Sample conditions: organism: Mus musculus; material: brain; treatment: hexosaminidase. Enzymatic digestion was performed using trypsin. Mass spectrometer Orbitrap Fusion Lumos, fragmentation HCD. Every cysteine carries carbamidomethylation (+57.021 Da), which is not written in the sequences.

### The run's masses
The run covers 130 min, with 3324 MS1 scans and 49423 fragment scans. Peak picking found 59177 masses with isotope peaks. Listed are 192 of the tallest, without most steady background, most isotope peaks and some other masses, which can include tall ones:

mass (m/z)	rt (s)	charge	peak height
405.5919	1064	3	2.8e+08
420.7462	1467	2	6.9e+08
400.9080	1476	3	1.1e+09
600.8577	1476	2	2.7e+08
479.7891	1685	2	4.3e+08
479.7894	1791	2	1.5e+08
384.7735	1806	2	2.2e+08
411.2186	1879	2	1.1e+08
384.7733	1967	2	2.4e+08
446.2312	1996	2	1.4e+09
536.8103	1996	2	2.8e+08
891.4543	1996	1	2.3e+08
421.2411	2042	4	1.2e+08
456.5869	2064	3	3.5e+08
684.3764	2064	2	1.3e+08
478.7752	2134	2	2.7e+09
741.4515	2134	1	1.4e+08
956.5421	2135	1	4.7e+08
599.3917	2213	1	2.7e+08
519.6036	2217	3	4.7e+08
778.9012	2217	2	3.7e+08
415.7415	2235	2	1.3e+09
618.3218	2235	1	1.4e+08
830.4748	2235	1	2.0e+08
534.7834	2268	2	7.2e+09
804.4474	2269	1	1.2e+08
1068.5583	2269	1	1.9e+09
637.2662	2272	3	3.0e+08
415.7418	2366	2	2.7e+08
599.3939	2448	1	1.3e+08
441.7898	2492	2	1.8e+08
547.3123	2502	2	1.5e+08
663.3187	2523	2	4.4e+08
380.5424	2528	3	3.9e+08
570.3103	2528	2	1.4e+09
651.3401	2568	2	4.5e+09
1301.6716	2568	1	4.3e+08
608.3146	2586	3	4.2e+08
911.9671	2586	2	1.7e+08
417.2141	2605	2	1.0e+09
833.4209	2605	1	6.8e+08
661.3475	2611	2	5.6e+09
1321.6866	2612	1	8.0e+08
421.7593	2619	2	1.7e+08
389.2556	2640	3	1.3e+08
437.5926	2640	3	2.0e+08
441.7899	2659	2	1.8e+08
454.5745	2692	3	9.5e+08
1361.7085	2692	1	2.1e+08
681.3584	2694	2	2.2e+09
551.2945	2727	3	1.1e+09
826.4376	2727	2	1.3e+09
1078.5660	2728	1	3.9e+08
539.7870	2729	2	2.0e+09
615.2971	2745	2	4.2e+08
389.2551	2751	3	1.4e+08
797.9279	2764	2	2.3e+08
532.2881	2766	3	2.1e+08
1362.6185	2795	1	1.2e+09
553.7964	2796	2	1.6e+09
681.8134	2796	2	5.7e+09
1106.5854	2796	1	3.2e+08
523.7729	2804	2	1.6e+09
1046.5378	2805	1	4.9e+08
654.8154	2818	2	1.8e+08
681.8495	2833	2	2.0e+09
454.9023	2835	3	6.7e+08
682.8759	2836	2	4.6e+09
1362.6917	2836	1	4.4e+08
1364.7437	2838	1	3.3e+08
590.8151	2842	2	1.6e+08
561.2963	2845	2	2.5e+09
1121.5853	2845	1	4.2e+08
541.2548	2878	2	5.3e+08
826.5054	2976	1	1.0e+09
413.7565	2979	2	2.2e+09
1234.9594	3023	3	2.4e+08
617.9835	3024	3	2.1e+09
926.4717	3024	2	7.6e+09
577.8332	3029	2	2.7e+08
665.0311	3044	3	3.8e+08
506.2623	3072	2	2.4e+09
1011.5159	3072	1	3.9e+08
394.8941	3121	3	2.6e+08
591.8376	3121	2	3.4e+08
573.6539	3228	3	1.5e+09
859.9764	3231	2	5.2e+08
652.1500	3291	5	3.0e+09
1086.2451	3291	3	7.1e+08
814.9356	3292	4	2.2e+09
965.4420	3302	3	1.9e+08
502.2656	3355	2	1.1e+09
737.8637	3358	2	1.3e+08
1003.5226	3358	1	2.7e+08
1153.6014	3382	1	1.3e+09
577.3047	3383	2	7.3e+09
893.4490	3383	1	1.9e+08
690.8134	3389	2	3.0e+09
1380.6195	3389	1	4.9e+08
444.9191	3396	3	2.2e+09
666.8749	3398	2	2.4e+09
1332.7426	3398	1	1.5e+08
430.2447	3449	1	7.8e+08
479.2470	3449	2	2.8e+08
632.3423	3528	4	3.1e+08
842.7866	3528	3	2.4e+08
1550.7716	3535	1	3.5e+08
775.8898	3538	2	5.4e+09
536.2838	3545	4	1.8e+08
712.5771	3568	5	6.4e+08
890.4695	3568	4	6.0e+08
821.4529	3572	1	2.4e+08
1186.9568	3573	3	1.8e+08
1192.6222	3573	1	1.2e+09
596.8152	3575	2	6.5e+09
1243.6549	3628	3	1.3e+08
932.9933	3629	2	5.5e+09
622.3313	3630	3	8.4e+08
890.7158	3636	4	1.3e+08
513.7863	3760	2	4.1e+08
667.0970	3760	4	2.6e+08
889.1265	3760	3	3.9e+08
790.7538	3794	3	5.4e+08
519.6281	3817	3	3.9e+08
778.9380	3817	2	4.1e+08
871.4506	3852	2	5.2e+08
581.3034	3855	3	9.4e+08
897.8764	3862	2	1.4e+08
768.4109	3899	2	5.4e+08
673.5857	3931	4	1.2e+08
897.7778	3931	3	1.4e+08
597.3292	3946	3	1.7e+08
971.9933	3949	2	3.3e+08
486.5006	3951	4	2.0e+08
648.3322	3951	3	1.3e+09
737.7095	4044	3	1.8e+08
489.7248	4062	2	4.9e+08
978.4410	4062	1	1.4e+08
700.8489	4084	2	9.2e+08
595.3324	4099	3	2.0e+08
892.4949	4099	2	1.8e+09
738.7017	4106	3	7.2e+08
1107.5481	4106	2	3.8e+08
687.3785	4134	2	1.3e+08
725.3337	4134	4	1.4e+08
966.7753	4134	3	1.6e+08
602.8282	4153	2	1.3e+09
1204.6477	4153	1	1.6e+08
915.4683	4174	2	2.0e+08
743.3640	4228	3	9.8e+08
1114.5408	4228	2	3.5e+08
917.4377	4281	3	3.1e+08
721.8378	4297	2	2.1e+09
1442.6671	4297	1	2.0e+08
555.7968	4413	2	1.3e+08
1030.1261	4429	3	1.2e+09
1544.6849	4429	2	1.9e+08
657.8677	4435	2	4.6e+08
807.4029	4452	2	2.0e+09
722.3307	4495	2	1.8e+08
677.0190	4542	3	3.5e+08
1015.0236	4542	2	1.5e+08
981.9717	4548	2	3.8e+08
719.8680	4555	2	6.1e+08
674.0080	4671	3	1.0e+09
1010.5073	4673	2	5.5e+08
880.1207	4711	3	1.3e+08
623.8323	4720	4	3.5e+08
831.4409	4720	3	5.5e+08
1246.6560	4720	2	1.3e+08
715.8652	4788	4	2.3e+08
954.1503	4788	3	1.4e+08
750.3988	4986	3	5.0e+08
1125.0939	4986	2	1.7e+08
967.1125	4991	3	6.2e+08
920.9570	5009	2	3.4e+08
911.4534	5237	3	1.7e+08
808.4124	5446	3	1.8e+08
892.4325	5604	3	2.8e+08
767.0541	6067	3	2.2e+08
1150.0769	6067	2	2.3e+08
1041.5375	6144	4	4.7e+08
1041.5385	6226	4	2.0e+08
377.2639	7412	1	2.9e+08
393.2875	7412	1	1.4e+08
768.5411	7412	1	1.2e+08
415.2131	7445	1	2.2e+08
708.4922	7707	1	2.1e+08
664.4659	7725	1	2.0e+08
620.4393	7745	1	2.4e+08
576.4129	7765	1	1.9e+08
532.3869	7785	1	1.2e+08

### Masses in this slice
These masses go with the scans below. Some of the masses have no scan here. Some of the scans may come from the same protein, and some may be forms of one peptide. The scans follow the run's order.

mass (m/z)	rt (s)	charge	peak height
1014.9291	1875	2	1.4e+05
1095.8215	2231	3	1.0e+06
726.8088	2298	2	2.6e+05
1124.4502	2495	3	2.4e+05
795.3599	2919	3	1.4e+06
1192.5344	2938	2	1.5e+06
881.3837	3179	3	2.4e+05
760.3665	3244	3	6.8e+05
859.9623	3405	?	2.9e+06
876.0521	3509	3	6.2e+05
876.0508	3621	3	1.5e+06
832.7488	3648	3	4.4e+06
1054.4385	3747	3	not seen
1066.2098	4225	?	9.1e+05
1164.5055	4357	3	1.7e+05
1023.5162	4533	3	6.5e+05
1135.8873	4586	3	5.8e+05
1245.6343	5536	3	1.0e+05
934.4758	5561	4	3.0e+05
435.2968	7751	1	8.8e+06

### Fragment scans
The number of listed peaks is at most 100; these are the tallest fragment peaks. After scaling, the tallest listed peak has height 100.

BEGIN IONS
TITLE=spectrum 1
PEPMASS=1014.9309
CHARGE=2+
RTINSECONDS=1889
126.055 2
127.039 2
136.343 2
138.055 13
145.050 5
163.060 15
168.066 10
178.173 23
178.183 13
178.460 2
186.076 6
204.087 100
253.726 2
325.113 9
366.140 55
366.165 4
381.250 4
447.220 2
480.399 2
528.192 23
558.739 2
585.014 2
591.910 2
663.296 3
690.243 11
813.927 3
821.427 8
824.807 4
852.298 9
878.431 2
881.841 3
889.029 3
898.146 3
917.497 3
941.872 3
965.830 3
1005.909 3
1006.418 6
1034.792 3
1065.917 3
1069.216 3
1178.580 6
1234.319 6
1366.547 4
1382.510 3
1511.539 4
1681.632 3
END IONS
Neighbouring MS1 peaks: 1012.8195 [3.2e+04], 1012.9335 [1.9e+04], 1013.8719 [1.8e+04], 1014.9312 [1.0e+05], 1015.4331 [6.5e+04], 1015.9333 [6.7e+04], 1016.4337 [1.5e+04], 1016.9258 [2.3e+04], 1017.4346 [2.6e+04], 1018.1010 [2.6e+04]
Candidate sequences:
1. PAVIHECAEEDDSENGEK (prob. 90%)
Protein: Ankyrin-2 (Ank2, Q8C8R3)
Fragment matches: 1006.418 -> precursor-NH3^2, 824.807 -> y14^2, 1511.539 -> y13, 381.250 -> b4, 1366.547 -> b12, 1382.510 -> y12, 1005.909 -> precursor-H2O^2, 663.296 -> y6, 941.872 -> b17^2, 878.431 -> b8, 447.220 -> y4

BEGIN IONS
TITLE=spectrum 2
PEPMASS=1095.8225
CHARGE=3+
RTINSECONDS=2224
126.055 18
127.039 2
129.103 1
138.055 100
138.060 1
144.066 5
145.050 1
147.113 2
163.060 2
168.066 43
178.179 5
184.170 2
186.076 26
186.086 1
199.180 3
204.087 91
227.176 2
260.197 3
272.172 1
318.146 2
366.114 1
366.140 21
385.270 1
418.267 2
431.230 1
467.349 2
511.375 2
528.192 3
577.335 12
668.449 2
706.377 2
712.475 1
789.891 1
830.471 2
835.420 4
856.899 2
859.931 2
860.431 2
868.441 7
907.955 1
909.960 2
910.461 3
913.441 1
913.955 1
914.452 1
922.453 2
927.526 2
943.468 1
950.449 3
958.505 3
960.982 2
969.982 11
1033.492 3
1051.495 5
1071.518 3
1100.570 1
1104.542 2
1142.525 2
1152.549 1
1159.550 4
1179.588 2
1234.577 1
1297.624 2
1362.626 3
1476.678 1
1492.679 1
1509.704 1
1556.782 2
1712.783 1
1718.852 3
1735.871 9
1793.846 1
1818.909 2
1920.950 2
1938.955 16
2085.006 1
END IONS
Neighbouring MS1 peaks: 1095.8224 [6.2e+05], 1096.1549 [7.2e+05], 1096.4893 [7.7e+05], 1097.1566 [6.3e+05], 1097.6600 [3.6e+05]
Candidate sequences:
1. IISENKTDEEPGYIK, glycosylated (about 1550 Da of glycan, composition uncertain) (prob. 90%)
Protein: Glutamate receptor ionotropic, NMDA 2B (Grin2b, Q01097)
Fragment matches: 138.055 -> HexNAc fragment, 204.087 -> HexNAc, 168.066 -> HexNAc-2H2O, 186.076 -> HexNAc-H2O, 366.140 -> HexHexNAc, 1938.955 -> Y1, 577.335 -> y5, 969.982 -> Y1^2, 1735.871 -> Y0, 868.441 -> Y0^2, 144.066 -> HexNAc fragment, 1051.495 -> y9, 1159.550 -> b10, 835.420 -> y7, 1033.492 -> y9-H2O, 950.449 -> y8, 199.180 -> a2, 1071.518 -> Y2^2, 260.197 -> y2, 528.192 -> Hex2HexNAc, 227.176 -> b2, 147.113 -> y1, 1179.588 -> y10, 318.146 -> internal PGY, 1142.525 -> b10-NH3, 706.377 -> y6, 1476.678 -> b13, 129.103 -> y1-H2O, 1492.679 -> y13-NH3, 2085.006 -> Y1+Fuc, 431.230 -> internal PGYI, 1152.549 -> Y3^2, 1509.704 -> y13

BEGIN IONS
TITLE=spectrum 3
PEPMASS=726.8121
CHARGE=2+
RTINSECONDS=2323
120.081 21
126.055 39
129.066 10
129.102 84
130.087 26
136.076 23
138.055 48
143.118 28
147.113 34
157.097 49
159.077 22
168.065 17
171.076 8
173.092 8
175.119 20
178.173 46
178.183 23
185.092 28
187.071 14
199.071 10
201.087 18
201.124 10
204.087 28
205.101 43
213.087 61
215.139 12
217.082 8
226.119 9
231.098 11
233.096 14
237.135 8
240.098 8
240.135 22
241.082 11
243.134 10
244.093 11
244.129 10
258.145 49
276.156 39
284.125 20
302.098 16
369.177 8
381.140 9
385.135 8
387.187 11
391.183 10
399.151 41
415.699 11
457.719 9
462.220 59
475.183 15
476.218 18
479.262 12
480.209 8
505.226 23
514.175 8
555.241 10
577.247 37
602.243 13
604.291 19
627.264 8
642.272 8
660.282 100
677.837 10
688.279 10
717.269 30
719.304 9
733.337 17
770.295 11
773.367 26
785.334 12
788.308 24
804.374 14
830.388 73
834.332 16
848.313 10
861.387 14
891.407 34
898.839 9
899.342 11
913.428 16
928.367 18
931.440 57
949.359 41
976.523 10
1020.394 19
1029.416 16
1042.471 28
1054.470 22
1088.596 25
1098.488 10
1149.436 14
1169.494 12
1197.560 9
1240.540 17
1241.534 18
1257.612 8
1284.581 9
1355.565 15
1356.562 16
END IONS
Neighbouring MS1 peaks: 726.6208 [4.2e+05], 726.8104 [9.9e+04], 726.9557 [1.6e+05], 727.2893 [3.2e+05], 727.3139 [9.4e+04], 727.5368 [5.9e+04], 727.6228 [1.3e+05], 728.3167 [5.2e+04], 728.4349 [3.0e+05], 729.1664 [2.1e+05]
Candidate sequences:
1. PDADYSAEVNDEK (prob. 99%)
Protein: Ankyrin-2 (Ank2, Q8C8R3)
Fragment matches: 129.102 -> y1-H2O, 213.087 -> b2, 258.145 -> y2-H2O, 399.151 -> b4, 276.156 -> y2, 147.113 -> y1, 891.407 -> y8, 185.092 -> a2, 130.087 -> y1-NH3, 136.076 -> imm. Y, 505.226 -> y4, 1054.470 -> y9, 284.125 -> b3, 604.291 -> y5, 1241.534 -> y11 isotope, 1240.540 -> y11, 733.337 -> y6, 302.098 -> internal DAD, 1356.562 -> y12 isotope, 1355.565 -> y12, 804.374 -> y7, 1169.494 -> y10, 387.187 -> internal SAEV, 391.183 -> y3, 381.140 -> b4-H2O

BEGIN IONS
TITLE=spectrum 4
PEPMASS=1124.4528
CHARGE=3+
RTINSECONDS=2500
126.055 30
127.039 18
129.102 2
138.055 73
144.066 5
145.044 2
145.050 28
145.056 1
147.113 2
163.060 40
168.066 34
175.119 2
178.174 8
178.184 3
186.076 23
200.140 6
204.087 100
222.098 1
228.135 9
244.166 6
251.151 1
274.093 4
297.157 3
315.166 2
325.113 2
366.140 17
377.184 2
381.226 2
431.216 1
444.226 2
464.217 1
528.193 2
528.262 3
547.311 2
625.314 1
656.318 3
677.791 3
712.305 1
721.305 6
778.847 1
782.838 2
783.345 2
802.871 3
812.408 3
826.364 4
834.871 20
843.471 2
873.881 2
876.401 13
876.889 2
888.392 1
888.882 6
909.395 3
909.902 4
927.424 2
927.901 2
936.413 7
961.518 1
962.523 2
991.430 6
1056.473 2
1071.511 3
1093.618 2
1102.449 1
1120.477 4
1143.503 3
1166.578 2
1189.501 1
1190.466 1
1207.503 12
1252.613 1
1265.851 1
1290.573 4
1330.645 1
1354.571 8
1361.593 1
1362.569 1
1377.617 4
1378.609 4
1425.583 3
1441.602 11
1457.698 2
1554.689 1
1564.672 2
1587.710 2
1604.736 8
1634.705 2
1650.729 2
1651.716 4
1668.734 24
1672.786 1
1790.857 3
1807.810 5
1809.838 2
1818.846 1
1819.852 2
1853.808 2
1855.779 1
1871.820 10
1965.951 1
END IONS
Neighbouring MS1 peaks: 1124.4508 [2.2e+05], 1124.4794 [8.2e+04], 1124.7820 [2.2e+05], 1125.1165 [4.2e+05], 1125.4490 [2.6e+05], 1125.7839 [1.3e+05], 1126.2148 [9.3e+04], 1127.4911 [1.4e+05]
Candidate sequences:
1. NLSFSEDGYQM(+15.99)HPK, glycosylated (about 1703 Da of glycan, composition uncertain) (prob. 90%)
Protein: Glutamate receptor ionotropic, NMDA 2B (Grin2b, Q01097)
Fragment matches: 204.087 -> HexNAc, 138.055 -> HexNAc fragment, 168.066 -> HexNAc-2H2O, 1668.734 -> Y0, 186.076 -> HexNAc-H2O, 834.871 -> Y0^2, 366.140 -> HexHexNAc, 876.401 -> y7, 1207.503 -> y10, 1441.602 -> y12, 1871.820 -> Y1, 228.135 -> b2, 1354.571 -> y11, 936.413 -> Y1^2, 200.140 -> a2, 244.166 -> y2, 721.305 -> y12^2, 991.430 -> y8, 144.066 -> HexNAc fragment, 1120.477 -> y9, 1290.573 -> y11-CH4SO, 812.408 -> y7-CH4SO, 1143.503 -> y10-CH4SO, 656.318 -> y5, 297.157 -> b3-H2O, 528.262 -> y4, 1425.583 -> b12, 677.791 -> y11^2, 444.226 -> b4-H2O, 528.193 -> Hex2HexNAc, 381.226 -> y3, 315.166 -> b3, 1056.473 -> y9-CH4SO, 129.102 -> y1-H2O, 147.113 -> y1, 1554.689 -> y13, 1190.466 -> y10-NH3, 1102.449 -> y9-H2O, 712.305 -> y12-H2O^2, 1189.501 -> y10-H2O

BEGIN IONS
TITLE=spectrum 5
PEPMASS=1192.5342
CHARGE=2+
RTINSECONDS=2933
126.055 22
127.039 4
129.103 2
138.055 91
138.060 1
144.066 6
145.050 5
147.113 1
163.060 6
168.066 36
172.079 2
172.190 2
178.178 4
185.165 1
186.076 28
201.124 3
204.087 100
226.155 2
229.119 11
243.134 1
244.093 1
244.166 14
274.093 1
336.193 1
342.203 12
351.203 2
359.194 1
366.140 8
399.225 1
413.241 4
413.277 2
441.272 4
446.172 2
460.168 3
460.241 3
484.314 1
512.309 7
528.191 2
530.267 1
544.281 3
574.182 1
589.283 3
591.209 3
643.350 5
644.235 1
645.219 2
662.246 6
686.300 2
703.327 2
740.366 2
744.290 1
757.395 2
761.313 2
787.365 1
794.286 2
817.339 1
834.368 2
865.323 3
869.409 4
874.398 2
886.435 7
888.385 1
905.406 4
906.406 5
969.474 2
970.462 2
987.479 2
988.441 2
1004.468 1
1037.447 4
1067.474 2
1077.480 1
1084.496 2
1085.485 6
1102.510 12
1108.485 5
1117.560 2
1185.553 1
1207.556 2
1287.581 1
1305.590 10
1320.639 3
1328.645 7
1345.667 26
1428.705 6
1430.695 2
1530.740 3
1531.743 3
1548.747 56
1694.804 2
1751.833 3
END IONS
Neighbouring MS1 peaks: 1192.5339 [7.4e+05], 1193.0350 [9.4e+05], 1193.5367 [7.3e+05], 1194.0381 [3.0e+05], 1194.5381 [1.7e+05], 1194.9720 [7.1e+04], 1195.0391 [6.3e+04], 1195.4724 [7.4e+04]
Candidate sequences:
1. VELVAMNETDPK plus an N-glycan near 1038 Da; its composition is open (prob. 90%)
Protein: Glutamate receptor ionotropic, NMDA 2B (Grin2b, Q01097)
Fragment matches: 204.087 -> HexNAc, 138.055 -> HexNAc fragment, 1548.747 -> Y1, 168.066 -> HexNAc-2H2O, 186.076 -> HexNAc-H2O, 1345.667 -> Y0, 244.166 -> y2, 342.203 -> b3, 1102.510 -> b10, 229.119 -> b2, 366.140 -> HexHexNAc, 512.309 -> b5, 886.435 -> b8, 1085.485 -> b10-NH3, 144.066 -> HexNAc fragment, 643.350 -> b6, 441.272 -> b4, 413.241 -> internal ELVA, 905.406 -> y8, 869.409 -> b8-NH3, 201.124 -> a2, 589.283 -> y5, 1751.833 -> Y2, 460.168 -> internal NETD, 460.241 -> y4, 703.327 -> y6, 757.395 -> b7, 226.155 -> y2-H2O, 528.191 -> Hex2HexNAc, 1084.496 -> b10-H2O, 686.300 -> y6-NH3, 1694.804 -> Y1+Fuc, 740.366 -> b7-NH3, 834.368 -> y7, 446.172 -> internal AMNE, 970.462 -> b9-NH3, 129.103 -> y1-H2O, 413.277 -> a4, 969.474 -> b9-H2O, 1117.560 -> y10, 987.479 -> b9, 888.385 -> y8-NH3, 817.339 -> y7-NH3, 1004.468 -> y9, 244.093 -> internal NE, 484.314 -> a5, 359.194 -> y3, 147.113 -> y1, 243.134 -> internal EL

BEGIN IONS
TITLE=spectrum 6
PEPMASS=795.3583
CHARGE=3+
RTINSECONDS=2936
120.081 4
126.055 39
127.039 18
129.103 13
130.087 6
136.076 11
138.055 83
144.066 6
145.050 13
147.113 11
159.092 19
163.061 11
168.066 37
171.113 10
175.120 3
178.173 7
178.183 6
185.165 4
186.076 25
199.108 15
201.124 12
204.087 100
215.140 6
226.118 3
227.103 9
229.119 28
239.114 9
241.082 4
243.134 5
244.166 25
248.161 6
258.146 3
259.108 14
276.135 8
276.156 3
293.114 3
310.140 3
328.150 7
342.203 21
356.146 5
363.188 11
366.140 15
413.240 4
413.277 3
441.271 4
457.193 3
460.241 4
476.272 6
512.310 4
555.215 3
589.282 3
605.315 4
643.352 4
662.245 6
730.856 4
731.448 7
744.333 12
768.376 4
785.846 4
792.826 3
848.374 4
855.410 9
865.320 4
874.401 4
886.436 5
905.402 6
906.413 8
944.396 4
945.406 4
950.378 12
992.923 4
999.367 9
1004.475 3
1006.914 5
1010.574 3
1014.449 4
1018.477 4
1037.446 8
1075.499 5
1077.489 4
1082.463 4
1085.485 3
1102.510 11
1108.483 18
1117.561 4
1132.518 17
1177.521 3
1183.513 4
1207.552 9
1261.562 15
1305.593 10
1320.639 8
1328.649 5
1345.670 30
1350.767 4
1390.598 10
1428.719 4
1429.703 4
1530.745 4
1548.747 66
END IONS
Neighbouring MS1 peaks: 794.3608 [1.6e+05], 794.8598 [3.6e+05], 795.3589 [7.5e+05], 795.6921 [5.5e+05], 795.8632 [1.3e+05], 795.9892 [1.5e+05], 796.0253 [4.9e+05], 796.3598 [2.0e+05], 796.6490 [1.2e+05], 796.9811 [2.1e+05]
Candidate sequences:
1. VELVAMNETDPK carrying about 1038 Da of N-glycan of unsettled composition (prob. 90%)
Protein: Glutamate receptor ionotropic, NMDA 2B (Grin2b, Q01097)
Fragment matches: 204.087 -> HexNAc, 138.055 -> HexNAc fragment, 1548.747 -> Y1, 168.066 -> HexNAc-2H2O, 1345.670 -> Y0, 229.119 -> b2, 186.076 -> HexNAc-H2O, 244.166 -> y2, 342.203 -> b3, 366.140 -> HexHexNAc, 129.103 -> y1-H2O, 201.124 -> a2, 147.113 -> y1, 1102.510 -> b10, 171.113 -> internal VA, 215.140 -> internal EL-CO, 144.066 -> HexNAc fragment, 905.402 -> y8, 130.087 -> y1-NH3, 886.436 -> b8, 243.134 -> internal EL, 512.310 -> b5, 1117.561 -> y10, 413.240 -> internal ELVA, 460.241 -> y4, 441.271 -> b4, 643.352 -> b6, 589.282 -> y5, 1085.485 -> b10-NH3, 1004.475 -> y9, 413.277 -> a4

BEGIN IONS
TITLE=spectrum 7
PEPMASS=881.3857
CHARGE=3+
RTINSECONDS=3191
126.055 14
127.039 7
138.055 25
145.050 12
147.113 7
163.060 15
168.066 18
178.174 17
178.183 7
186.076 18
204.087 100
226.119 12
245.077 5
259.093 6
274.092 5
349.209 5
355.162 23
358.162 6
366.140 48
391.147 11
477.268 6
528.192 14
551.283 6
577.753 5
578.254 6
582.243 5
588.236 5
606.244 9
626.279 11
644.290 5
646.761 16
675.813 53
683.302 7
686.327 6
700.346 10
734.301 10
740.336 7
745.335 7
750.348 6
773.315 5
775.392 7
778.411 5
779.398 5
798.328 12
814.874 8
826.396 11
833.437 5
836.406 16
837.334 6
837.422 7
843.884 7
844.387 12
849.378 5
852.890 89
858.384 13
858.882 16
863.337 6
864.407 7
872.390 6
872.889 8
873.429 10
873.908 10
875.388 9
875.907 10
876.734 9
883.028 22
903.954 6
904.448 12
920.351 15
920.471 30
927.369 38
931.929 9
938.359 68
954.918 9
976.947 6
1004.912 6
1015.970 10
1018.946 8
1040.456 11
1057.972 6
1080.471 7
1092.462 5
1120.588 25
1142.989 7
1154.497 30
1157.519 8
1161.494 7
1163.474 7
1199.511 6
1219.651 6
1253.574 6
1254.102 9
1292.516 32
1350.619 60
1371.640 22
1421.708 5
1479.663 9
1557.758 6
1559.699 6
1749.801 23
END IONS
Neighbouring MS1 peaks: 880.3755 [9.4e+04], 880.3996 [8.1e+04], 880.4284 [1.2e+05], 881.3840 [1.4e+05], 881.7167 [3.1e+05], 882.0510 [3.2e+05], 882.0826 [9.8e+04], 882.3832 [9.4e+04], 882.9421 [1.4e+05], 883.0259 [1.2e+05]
Candidate sequences:
1. EEVTM(+15.99)QGM(+15.99)PQEPVNIEDGDNYSK (prob. 99%)
Protein: Ankyrin-2 (Ank2, Q8C8R3)
Fragment matches: 852.890 -> y15^2, 938.359 -> b8, 1350.619 -> y12, 675.813 -> y12^2, 927.369 -> y8, 1292.516 -> b11, 1154.497 -> y10, 355.162 -> internal PQE, 920.351 -> b8-H2O, 844.387 -> y15-H2O^2 isotope, 798.328 -> y7, 226.119 -> internal PQ, 1040.456 -> y9, 626.279 -> y5, 734.301 -> b6, 954.918 -> y17^2, 606.244 -> b5, 1479.663 -> y13, 1018.946 -> y18^2, 683.302 -> y6, 1142.989 -> y20^2, 740.336 -> y13^2, 1163.474 -> b10, 147.113 -> y1, 843.884 -> y15-H2O^2, 358.162 -> b3, 1253.574 -> y11, 578.254 -> a5, 551.283 -> internal PQEPV, 259.093 -> b2, 773.315 -> b7-H2O, 577.753 -> y10^2, 1092.462 -> y19^2, 245.077 -> internal ED, 588.236 -> b5-H2O

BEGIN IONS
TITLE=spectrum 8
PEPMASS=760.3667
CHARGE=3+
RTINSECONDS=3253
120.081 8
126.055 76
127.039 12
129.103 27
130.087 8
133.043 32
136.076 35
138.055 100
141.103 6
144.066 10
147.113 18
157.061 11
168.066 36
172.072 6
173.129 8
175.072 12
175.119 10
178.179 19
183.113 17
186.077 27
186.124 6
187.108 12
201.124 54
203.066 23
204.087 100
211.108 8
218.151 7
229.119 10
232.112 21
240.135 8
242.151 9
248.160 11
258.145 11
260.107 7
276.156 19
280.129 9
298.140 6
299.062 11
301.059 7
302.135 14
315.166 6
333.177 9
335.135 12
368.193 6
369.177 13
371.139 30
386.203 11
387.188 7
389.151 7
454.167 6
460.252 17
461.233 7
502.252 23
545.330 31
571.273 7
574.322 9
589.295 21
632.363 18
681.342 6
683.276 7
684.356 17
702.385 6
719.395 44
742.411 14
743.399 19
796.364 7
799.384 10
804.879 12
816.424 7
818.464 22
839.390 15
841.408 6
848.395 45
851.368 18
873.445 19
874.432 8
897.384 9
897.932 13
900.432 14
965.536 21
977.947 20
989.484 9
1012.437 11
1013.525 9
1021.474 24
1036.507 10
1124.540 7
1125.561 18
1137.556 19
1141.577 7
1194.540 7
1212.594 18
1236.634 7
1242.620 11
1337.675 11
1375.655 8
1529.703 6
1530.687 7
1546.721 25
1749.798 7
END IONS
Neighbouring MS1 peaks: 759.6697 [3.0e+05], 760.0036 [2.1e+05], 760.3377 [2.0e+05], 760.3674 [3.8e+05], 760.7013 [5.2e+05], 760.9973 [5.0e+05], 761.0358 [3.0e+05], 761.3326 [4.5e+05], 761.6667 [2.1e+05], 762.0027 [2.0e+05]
Candidate sequences:
1. SDVSDISTHTVTYGNIEGNAAK (prob. 99%)
Protein: Glutamate receptor ionotropic, NMDA 2B (Grin2b, Q01097)
Fragment matches: 201.124 -> y2-NH3, 136.076 -> imm. Y, 129.103 -> y1-H2O, 203.066 -> b2, 589.295 -> y6, 873.445 -> y9, 1137.556 -> y11, 147.113 -> y1, 460.252 -> y5, 302.135 -> b3, 175.072 -> a2, 335.135 -> internal YGN, 386.203 -> y4-NH3, 1337.675 -> y13, 1036.507 -> y10, 989.484 -> y19^2, 130.087 -> y1-NH3, 218.151 -> y2, 1236.634 -> y12, 816.424 -> y8, 702.385 -> y7

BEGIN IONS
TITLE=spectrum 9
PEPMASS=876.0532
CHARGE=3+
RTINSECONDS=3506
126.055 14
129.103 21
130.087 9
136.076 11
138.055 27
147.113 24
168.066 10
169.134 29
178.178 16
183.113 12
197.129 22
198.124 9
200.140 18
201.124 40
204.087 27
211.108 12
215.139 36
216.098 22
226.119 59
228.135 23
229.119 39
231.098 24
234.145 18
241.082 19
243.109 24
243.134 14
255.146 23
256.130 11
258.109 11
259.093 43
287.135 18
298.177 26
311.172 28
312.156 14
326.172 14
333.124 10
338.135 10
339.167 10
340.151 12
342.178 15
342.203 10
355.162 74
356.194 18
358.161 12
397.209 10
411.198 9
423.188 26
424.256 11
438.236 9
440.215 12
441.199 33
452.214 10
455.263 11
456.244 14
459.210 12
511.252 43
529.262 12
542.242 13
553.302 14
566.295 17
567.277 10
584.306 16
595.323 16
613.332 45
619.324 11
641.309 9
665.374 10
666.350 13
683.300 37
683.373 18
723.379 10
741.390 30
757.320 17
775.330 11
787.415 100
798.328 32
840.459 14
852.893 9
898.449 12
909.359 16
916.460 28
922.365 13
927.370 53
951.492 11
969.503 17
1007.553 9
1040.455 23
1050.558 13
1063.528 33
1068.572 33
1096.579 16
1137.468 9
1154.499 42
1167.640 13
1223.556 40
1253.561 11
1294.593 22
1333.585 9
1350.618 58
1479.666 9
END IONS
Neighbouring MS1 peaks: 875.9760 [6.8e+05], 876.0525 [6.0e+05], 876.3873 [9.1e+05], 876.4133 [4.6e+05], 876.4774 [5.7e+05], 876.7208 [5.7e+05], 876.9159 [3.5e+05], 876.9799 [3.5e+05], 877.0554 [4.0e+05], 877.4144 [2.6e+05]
Compared with scan 7, the neutral mass is about 16.00 Da lighter. The peaks in common include scan 7's y7, y8, y9, y10, y11, y12, y13 and y15^2. Shifted by that mass: that scan's b8 to 922.365.
Candidate sequences:
1. EEVTMQGM(+15.99)PQEPVNIEDGDNYSK (prob. 99%)
Protein: Ankyrin-2 (Ank2, Q8C8R3)
Fragment matches: 355.162 -> internal PQE, 1350.618 -> y12, 927.370 -> y8, 511.252 -> y4, 259.093 -> b2, 1154.499 -> y10, 683.300 -> y6, 441.199 -> b4-H2O, 798.328 -> y7, 311.172 -> internal PVN, 147.113 -> y1, 231.098 -> a2, 1040.455 -> y9, 129.103 -> y1-H2O, 241.082 -> b2-H2O, 234.145 -> y2, 757.320 -> b7-H2O, 909.359 -> y8-H2O, 326.172 -> internal EPV, 553.302 -> internal PVNIE, 456.244 -> internal VNIE, 922.365 -> b8, 459.210 -> b4, 358.161 -> b3, 440.215 -> internal EPVN, 340.151 -> b3-H2O, 136.076 -> imm. Y, 256.130 -> y4^2, 775.330 -> b7, 424.256 -> internal PVNI, 1253.561 -> y11, 397.209 -> y3, 333.124 -> internal QGM(+15.99), 452.214 -> internal PQEP, 130.087 -> y1-NH3, 1137.468 -> y10-NH3, 1479.666 -> y13, 852.893 -> y15^2, 1333.585 -> y12-NH3

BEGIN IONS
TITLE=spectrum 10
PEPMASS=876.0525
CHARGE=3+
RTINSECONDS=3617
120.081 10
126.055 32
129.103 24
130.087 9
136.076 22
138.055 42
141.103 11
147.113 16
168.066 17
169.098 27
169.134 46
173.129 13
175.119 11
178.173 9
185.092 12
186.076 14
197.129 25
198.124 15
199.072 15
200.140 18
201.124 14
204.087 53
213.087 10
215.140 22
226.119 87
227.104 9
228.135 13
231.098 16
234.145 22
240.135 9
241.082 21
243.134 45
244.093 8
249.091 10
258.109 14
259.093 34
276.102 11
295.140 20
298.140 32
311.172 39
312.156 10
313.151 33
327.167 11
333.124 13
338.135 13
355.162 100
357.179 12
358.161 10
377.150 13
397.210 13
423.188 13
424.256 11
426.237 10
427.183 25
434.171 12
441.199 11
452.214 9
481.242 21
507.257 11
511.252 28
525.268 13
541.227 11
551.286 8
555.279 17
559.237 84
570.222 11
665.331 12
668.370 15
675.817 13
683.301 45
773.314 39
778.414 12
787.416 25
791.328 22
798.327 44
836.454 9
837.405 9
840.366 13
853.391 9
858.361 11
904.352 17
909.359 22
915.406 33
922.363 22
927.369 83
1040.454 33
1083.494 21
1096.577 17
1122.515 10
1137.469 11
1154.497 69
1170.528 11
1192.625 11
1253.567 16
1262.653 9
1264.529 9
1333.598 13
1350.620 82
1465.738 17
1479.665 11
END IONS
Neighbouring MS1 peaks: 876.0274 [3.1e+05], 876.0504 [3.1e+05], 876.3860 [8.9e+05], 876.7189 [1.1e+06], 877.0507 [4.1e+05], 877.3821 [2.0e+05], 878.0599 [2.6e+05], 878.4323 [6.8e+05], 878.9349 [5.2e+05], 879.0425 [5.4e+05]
The same precursor as scan 9, but 2 min later. A modification may sit on another residue here, which would move the fragments between the two sites. The peaks in common include scan 9's y6, y7, y8, y9, y10, y11, y12 and y13.
Candidate sequences:
1. EEVTM(+15.99)QGMPQEPVNIEDGDNYSK (prob. 99%)
Protein: Ankyrin-2 (Ank2, Q8C8R3)
Fragment matches: 355.162 -> internal PQE, 927.369 -> y8, 1350.620 -> y12, 1154.497 -> y10, 683.301 -> y6, 798.327 -> y7, 311.172 -> internal PVN, 773.314 -> b7-H2O, 259.093 -> b2, 1040.454 -> y9, 511.252 -> y4, 129.103 -> y1-H2O, 909.359 -> y8-H2O, 136.076 -> imm. Y, 234.145 -> y2, 791.328 -> b7, 922.363 -> b8, 241.082 -> b2-H2O, 904.352 -> b8-H2O, 1253.567 -> y11, 231.098 -> a2, 147.113 -> y1, 675.817 -> y12^2, 1333.598 -> y12-NH3, 377.150 -> internal TM(+15.99)Q, 333.124 -> internal M(+15.99)QG, 397.210 -> y3, 357.179 -> internal NIE, 665.331 -> internal PQEPVN, 434.171 -> internal TM(+15.99)QG, 1137.469 -> y10-NH3, 441.199 -> b4-H2O, 424.256 -> internal PVNI, 1479.665 -> y13, 358.161 -> b3, 130.087 -> y1-NH3, 452.214 -> internal PQEP, 551.286 -> internal PQEPV

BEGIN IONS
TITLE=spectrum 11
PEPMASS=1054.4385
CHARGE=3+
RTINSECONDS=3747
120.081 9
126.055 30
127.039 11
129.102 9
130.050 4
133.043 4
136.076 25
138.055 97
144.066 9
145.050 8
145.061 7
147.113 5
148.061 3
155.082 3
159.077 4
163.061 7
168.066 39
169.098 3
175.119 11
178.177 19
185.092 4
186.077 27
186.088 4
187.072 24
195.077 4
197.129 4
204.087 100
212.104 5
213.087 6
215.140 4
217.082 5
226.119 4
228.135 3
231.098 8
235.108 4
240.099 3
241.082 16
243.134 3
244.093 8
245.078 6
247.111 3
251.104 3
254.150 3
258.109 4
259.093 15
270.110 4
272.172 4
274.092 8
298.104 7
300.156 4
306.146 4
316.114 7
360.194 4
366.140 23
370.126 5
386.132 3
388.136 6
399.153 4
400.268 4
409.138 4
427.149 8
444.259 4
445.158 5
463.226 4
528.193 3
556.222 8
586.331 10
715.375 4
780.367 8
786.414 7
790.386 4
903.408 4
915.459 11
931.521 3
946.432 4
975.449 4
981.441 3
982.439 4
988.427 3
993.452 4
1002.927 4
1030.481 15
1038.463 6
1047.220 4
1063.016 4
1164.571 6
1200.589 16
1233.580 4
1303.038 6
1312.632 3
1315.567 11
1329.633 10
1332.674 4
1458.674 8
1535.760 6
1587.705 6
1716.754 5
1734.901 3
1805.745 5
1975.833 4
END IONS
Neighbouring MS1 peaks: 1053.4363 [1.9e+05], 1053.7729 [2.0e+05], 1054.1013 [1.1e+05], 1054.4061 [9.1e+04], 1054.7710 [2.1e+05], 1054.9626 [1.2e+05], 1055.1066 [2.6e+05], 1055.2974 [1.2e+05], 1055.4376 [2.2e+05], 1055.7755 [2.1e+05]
Candidate sequences:
1. EEEGGEEEEAEGGEEETKSPPAEEAASPEK as its M+1 isotope (prob. 55%)
Protein: Neurofilament heavy polypeptide (NEFH, P12036, Homo sapiens), if the peptide is right
Fragment matches: 241.082 -> b2-H2O, 259.093 -> b2, 129.102 -> y1-H2O, 231.098 -> a2, 427.149 -> b4-H2O, 388.136 -> b3, 147.113 -> y1, 445.158 -> b4, 370.126 -> b3-H2O

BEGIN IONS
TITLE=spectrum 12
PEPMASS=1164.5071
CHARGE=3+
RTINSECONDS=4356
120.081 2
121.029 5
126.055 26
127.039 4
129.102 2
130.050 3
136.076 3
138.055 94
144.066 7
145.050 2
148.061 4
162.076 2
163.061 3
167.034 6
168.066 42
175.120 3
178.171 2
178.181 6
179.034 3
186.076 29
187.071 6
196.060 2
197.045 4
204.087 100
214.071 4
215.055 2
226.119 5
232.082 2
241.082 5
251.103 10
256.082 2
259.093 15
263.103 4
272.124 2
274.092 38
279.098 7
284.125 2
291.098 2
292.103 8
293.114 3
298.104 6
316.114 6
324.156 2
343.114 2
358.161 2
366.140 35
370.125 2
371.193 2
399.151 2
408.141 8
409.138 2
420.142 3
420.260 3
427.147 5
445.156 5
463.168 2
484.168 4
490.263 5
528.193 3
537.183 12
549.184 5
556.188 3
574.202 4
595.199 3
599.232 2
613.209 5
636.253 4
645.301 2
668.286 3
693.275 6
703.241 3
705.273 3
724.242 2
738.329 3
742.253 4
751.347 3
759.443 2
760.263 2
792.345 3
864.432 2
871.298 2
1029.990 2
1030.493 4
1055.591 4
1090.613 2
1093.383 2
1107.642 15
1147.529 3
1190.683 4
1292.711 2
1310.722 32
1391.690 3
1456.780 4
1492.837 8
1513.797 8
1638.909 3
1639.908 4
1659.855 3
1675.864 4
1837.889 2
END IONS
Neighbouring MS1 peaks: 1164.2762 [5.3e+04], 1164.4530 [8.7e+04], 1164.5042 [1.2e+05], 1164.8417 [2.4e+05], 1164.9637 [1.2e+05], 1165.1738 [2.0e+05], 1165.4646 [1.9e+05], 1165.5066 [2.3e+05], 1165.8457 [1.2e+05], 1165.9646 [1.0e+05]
Candidate sequences:
1. EEEGGEEEEAEGGEEETKSPPAEEAASPEKEAK as its M+3 isotope (prob. 60%)
Protein: Neurofilament heavy polypeptide (NEFH, P12036, Homo sapiens), if the peptide is right
Fragment matches: 259.093 -> b2, 613.209 -> b6-H2O, 241.082 -> b2-H2O, 427.147 -> b4-H2O, 445.156 -> b4, 742.253 -> b7-H2O, 484.168 -> b5-H2O, 129.102 -> y1-H2O, 760.263 -> b7, 871.298 -> b8-H2O, 370.125 -> b3-H2O

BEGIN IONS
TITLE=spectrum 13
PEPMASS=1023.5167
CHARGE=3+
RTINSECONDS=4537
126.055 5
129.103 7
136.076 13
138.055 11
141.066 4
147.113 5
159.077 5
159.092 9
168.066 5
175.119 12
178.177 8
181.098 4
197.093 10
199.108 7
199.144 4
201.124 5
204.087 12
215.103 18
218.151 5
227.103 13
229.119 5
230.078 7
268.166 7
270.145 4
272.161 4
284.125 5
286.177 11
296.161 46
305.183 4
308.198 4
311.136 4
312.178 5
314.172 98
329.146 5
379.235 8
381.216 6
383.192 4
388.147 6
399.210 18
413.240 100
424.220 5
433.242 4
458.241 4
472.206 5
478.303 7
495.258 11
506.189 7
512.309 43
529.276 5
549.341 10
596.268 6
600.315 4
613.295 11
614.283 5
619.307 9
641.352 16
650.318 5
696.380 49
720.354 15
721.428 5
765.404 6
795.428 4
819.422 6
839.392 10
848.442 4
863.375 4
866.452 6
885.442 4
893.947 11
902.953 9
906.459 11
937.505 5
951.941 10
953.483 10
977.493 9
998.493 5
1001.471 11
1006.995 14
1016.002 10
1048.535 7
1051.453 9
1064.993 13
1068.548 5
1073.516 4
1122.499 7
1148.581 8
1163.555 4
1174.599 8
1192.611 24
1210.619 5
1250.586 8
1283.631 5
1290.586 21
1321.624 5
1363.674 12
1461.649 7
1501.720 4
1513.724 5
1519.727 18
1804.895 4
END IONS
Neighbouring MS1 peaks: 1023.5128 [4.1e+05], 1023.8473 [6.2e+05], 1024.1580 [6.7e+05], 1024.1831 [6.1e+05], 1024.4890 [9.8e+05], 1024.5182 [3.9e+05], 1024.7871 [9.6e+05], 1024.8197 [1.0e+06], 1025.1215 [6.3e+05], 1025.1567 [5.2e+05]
Candidate sequences:
1. SALWAAQSDAPPLAVAPTASDAASVTGEQASK (prob. 90%)
Protein: Ankyrin-2 (Ank2, Q8C8R3)
Fragment matches: 1519.727 -> y16, 720.354 -> y7, 1001.471 -> b10, 906.459 -> y9, 159.092 -> imm. W, 977.493 -> y10, 619.307 -> y6, 1250.586 -> y13, 1048.535 -> y11, 129.103 -> y1-H2O, 819.422 -> y8, 529.276 -> b5, 1321.624 -> y14, 159.077 -> b2, 147.113 -> y1, 433.242 -> y4, 1163.555 -> y12, 600.315 -> b6, 458.241 -> b4, 272.161 -> b3, 141.066 -> b2-H2O, 305.183 -> y3, 1501.720 -> y16-H2O

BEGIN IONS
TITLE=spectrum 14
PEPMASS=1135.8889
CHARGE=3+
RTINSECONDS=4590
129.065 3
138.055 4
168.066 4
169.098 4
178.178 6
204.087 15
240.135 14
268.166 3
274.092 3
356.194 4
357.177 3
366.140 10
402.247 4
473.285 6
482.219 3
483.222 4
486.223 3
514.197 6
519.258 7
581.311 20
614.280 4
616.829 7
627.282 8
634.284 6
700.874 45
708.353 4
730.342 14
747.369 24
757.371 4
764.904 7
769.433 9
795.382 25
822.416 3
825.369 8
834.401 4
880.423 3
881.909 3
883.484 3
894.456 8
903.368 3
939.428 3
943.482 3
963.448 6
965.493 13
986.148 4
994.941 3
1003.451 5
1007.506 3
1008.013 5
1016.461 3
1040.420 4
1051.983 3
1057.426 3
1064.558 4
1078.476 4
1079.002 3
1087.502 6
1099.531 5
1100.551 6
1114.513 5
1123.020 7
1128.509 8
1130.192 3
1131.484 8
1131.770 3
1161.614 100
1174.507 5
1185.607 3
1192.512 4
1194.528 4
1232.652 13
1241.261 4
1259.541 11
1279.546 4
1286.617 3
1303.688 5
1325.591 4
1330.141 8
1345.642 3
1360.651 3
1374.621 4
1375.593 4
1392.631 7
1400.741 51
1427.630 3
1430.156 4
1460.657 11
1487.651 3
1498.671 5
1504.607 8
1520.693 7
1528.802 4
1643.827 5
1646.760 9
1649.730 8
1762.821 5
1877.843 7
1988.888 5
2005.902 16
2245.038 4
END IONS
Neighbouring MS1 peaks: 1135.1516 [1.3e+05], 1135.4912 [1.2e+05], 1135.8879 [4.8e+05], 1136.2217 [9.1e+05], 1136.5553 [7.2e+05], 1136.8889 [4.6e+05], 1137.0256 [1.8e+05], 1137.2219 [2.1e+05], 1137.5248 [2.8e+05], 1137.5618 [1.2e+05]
Candidate sequences:
1. AGNLYDISEDNSLQELDQPAAPVAVSSNASTTK (prob. 99%)
Protein: Glutamate receptor ionotropic, NMDA 2B (Grin2b, Q01097)
Fragment matches: 1161.614 -> y12, 1400.741 -> y15, 700.874 -> y15^2, 795.382 -> y8, 747.369 -> b7, 581.311 -> y12^2, 2005.902 -> b18, 730.342 -> b7-NH3, 240.135 -> internal PAA, 965.493 -> y10, 1232.652 -> y13, 894.456 -> y9, 1649.730 -> b15, 1330.141 -> y26^2, 1520.693 -> b14, 1392.631 -> b13, 1877.843 -> b17, 764.904 -> y16^2, 519.258 -> b5, 616.829 -> y13^2, 634.284 -> b6, 963.448 -> b9, 1762.821 -> b16, 1303.688 -> y14, 1643.827 -> y17, 1008.013 -> y20^2 isotope, 1174.507 -> b11-H2O, 1988.888 -> b18-NH3, 708.353 -> y7, 1078.476 -> b10, 2245.038 -> b21, 1374.621 -> b13-H2O, 1375.593 -> b13-NH3, 356.194 -> b4, 834.401 -> b8, 1528.802 -> y16, 1192.512 -> b11, 169.098 -> internal PA, 1279.546 -> b12, 1064.558 -> y11, 1007.506 -> y20^2, 357.177 -> internal LDQ, 1286.617 -> y25^2, 129.065 -> b2, 822.416 -> y17^2, 486.223 -> internal QELD, 943.482 -> y19^2, 268.166 -> internal APV

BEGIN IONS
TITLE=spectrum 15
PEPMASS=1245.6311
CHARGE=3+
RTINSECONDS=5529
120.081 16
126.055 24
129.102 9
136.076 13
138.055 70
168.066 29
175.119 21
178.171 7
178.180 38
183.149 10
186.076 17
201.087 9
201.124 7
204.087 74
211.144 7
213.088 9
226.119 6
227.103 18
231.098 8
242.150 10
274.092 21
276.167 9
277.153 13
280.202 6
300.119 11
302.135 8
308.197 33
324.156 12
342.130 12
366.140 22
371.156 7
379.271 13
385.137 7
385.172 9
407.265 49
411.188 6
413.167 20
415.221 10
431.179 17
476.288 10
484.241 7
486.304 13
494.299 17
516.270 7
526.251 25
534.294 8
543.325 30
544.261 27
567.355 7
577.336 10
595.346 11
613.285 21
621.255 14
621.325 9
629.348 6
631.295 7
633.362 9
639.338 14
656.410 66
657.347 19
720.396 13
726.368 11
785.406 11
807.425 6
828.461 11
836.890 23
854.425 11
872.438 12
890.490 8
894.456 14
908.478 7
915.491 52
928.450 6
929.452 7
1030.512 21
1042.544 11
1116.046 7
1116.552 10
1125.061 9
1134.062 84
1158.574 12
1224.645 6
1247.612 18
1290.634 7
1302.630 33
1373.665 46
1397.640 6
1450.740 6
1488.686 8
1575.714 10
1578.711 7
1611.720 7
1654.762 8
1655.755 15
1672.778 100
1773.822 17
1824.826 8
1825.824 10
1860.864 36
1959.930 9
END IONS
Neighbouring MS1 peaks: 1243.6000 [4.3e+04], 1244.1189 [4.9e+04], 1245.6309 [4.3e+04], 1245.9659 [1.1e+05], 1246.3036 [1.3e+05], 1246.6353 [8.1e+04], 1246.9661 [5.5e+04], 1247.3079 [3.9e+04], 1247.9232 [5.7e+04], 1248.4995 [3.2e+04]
Candidate sequences:
1. ETEALLQSIGISPEPPLVSTPSDAGSQDSGDLGPLTR (prob. 99%)
Protein: Cytoplasmic dynein 1 intermediate chain 1 (Dync1i1, Q3TYJ3)
Fragment matches: 1672.778 -> y17, 1134.062 -> y23^2, 656.410 -> y6, 915.491 -> y9, 407.265 -> internal PPLV, 1373.665 -> y14, 1860.864 -> y19, 1302.630 -> y13, 308.197 -> internal PPL, 543.325 -> y5, 544.261 -> b5, 526.251 -> b5-H2O, 836.890 -> y17^2, 1030.512 -> y10, 175.119 -> y1, 413.167 -> b4-H2O, 657.347 -> b6, 227.103 -> internal PE, 494.299 -> internal PPLVS, 431.179 -> b4, 1773.822 -> y18, 1655.755 -> y17-NH3, 639.338 -> b6-H2O, 486.304 -> y4, 1158.574 -> y11, 342.130 -> b3-H2O, 872.438 -> b8, 324.156 -> internal PEP, 595.346 -> internal PPLVST, 854.425 -> b8-H2O, 300.119 -> internal PSD, 828.461 -> y8, 1042.544 -> b10, 785.406 -> b7, 1575.714 -> y16, 415.221 -> internal TEAL, 242.150 -> internal LQ, 183.149 -> internal PL-CO, 1959.930 -> y20, 213.088 -> b2-H2O, 633.362 -> internal PEPPLV, 201.087 -> internal EA, 276.167 -> y2, 1125.061 -> y23-H2O^2, 1654.762 -> y17-H2O, 1488.686 -> y15, 231.098 -> b2, 302.135 -> internal TEA, 534.294 -> internal PEPPL, 211.144 -> internal PL, 516.270 -> a5, 1290.634 -> y26^2, 371.156 -> internal PSDA, 201.124 -> internal SI, 629.348 -> a6, 1224.645 -> b12-H2O, 411.188 -> internal SPEP, 1450.740 -> b14-H2O

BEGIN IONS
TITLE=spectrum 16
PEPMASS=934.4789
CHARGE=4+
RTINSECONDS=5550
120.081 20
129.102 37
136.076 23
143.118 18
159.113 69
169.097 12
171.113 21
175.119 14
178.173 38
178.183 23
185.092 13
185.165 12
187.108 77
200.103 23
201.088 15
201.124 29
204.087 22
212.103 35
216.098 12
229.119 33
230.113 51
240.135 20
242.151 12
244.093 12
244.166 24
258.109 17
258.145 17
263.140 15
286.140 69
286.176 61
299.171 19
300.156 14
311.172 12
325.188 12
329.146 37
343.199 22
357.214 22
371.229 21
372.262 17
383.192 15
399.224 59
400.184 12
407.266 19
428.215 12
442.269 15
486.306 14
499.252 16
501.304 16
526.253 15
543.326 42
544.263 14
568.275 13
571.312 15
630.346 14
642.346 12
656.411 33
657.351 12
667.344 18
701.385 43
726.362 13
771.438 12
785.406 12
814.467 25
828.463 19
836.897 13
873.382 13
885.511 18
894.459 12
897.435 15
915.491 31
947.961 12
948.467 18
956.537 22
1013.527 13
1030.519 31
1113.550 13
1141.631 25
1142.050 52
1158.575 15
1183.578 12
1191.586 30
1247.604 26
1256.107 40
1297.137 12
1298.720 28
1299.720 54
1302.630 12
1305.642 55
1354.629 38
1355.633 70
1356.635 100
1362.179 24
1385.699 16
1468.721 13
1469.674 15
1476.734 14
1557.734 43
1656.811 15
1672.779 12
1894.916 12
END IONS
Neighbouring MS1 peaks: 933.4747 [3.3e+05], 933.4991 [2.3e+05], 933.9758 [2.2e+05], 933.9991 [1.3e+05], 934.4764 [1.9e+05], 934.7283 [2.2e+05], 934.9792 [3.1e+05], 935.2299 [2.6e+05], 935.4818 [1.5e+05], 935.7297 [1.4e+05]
The same neutral mass as scan 15, at another charge and at about the same time. Shared peaks include scan 15's y6, y8, y9, y10, y11, y13, y17 and y17^2.
Candidate sequences:
1. ETEALLQSIGISPEPPLVSTPSDAGSQDSGDLGPLTR (prob. 90%)
Protein: Cytoplasmic dynein 1 intermediate chain 1 (Dync1i1, Q3TYJ3)
Fragment matches: 1356.635 -> y14-NH3, 286.140 -> internal STP, 543.326 -> y5, 656.411 -> y6, 915.491 -> y9, 1030.519 -> y10, 371.229 -> internal SIGI, 240.135 -> internal SIG-H2O, 828.463 -> y8, 407.266 -> internal PPLV, 258.145 -> internal SIG, 442.269 -> internal LLQS, 1158.575 -> y11, 383.192 -> internal DLGP, 526.253 -> b5-H2O, 486.306 -> y4, 544.263 -> b5, 175.119 -> y1, 836.897 -> y17^2, 1302.630 -> y13, 244.093 -> internal DAG, 785.406 -> b7, 1672.779 -> y17, 657.351 -> b6, 771.438 -> y7, 216.098 -> internal AGS

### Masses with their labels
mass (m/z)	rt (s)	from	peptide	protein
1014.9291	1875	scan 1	PAVIHECAEEDDSENGEK	Ank2
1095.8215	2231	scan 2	IISENKTDEEPGYIK, glycosylated (about 1550 Da of glycan, composition uncertain)	Grin2b
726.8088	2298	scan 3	PDADYSAEVNDEK	Ank2
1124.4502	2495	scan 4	NLSFSEDGYQM(+15.99)HPK with an N-glycan of about 1703 Da, composition not settled	Grin2b
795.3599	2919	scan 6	VELVAMNETDPK carrying about 1038 Da of N-glycan of unsettled composition	Grin2b
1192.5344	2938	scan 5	VELVAMNETDPK with an N-glycan of about 1038 Da, composition not settled	Grin2b
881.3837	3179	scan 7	EEVTM(+15.99)QGM(+15.99)PQEPVNIEDGDNYSK	Ank2
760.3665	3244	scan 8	SDVSDISTHTVTYGNIEGNAAK	Grin2b
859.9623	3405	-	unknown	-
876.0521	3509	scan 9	EEVTMQGM(+15.99)PQEPVNIEDGDNYSK	Ank2
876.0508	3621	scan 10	EEVTM(+15.99)QGMPQEPVNIEDGDNYSK	Ank2
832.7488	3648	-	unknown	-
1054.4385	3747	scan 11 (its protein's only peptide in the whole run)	EEEGGEEEEAEGGEEETKSPPAEEAASPEK as its M+1 isotope (uncertain)	NEFH, if the peptide is right (rests on one peptide)
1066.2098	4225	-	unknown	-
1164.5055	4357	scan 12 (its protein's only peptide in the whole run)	EEEGGEEEEAEGGEEETKSPPAEEAASPEKEAK as its M+3 isotope (uncertain)	NEFH, if the peptide is right (rests on one peptide)
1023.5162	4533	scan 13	SALWAAQSDAPPLAVAPTASDAASVTGEQASK	Ank2
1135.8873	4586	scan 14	AGNLYDISEDNSLQELDQPAAPVAVSSNASTTK	Grin2b
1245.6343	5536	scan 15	ETEALLQSIGISPEPPLVSTPSDAGSQDSGDLGPLTR	Dync1i1
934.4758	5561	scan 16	ETEALLQSIGISPEPPLVSTPSDAGSQDSGDLGPLTR	Dync1i1
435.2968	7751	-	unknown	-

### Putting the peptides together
- Scans 1, 3, 7, 9, 10 and 13: 4 peptides of Ankyrin-2 (Ank2, Q8C8R3). These scans cover residues 2521-2538, 2585-2597, 2958-2989 and 3857-3879 of its 3898 residues.
- Scans 2, 4, 5, 6, 8 and 14: 5 peptides of Glutamate receptor ionotropic, NMDA 2B (Grin2b, Q01097). These scans cover residues 68-79, 348-361, 440-454, 1058-1079 and 1248-1280 of its 1482 residues.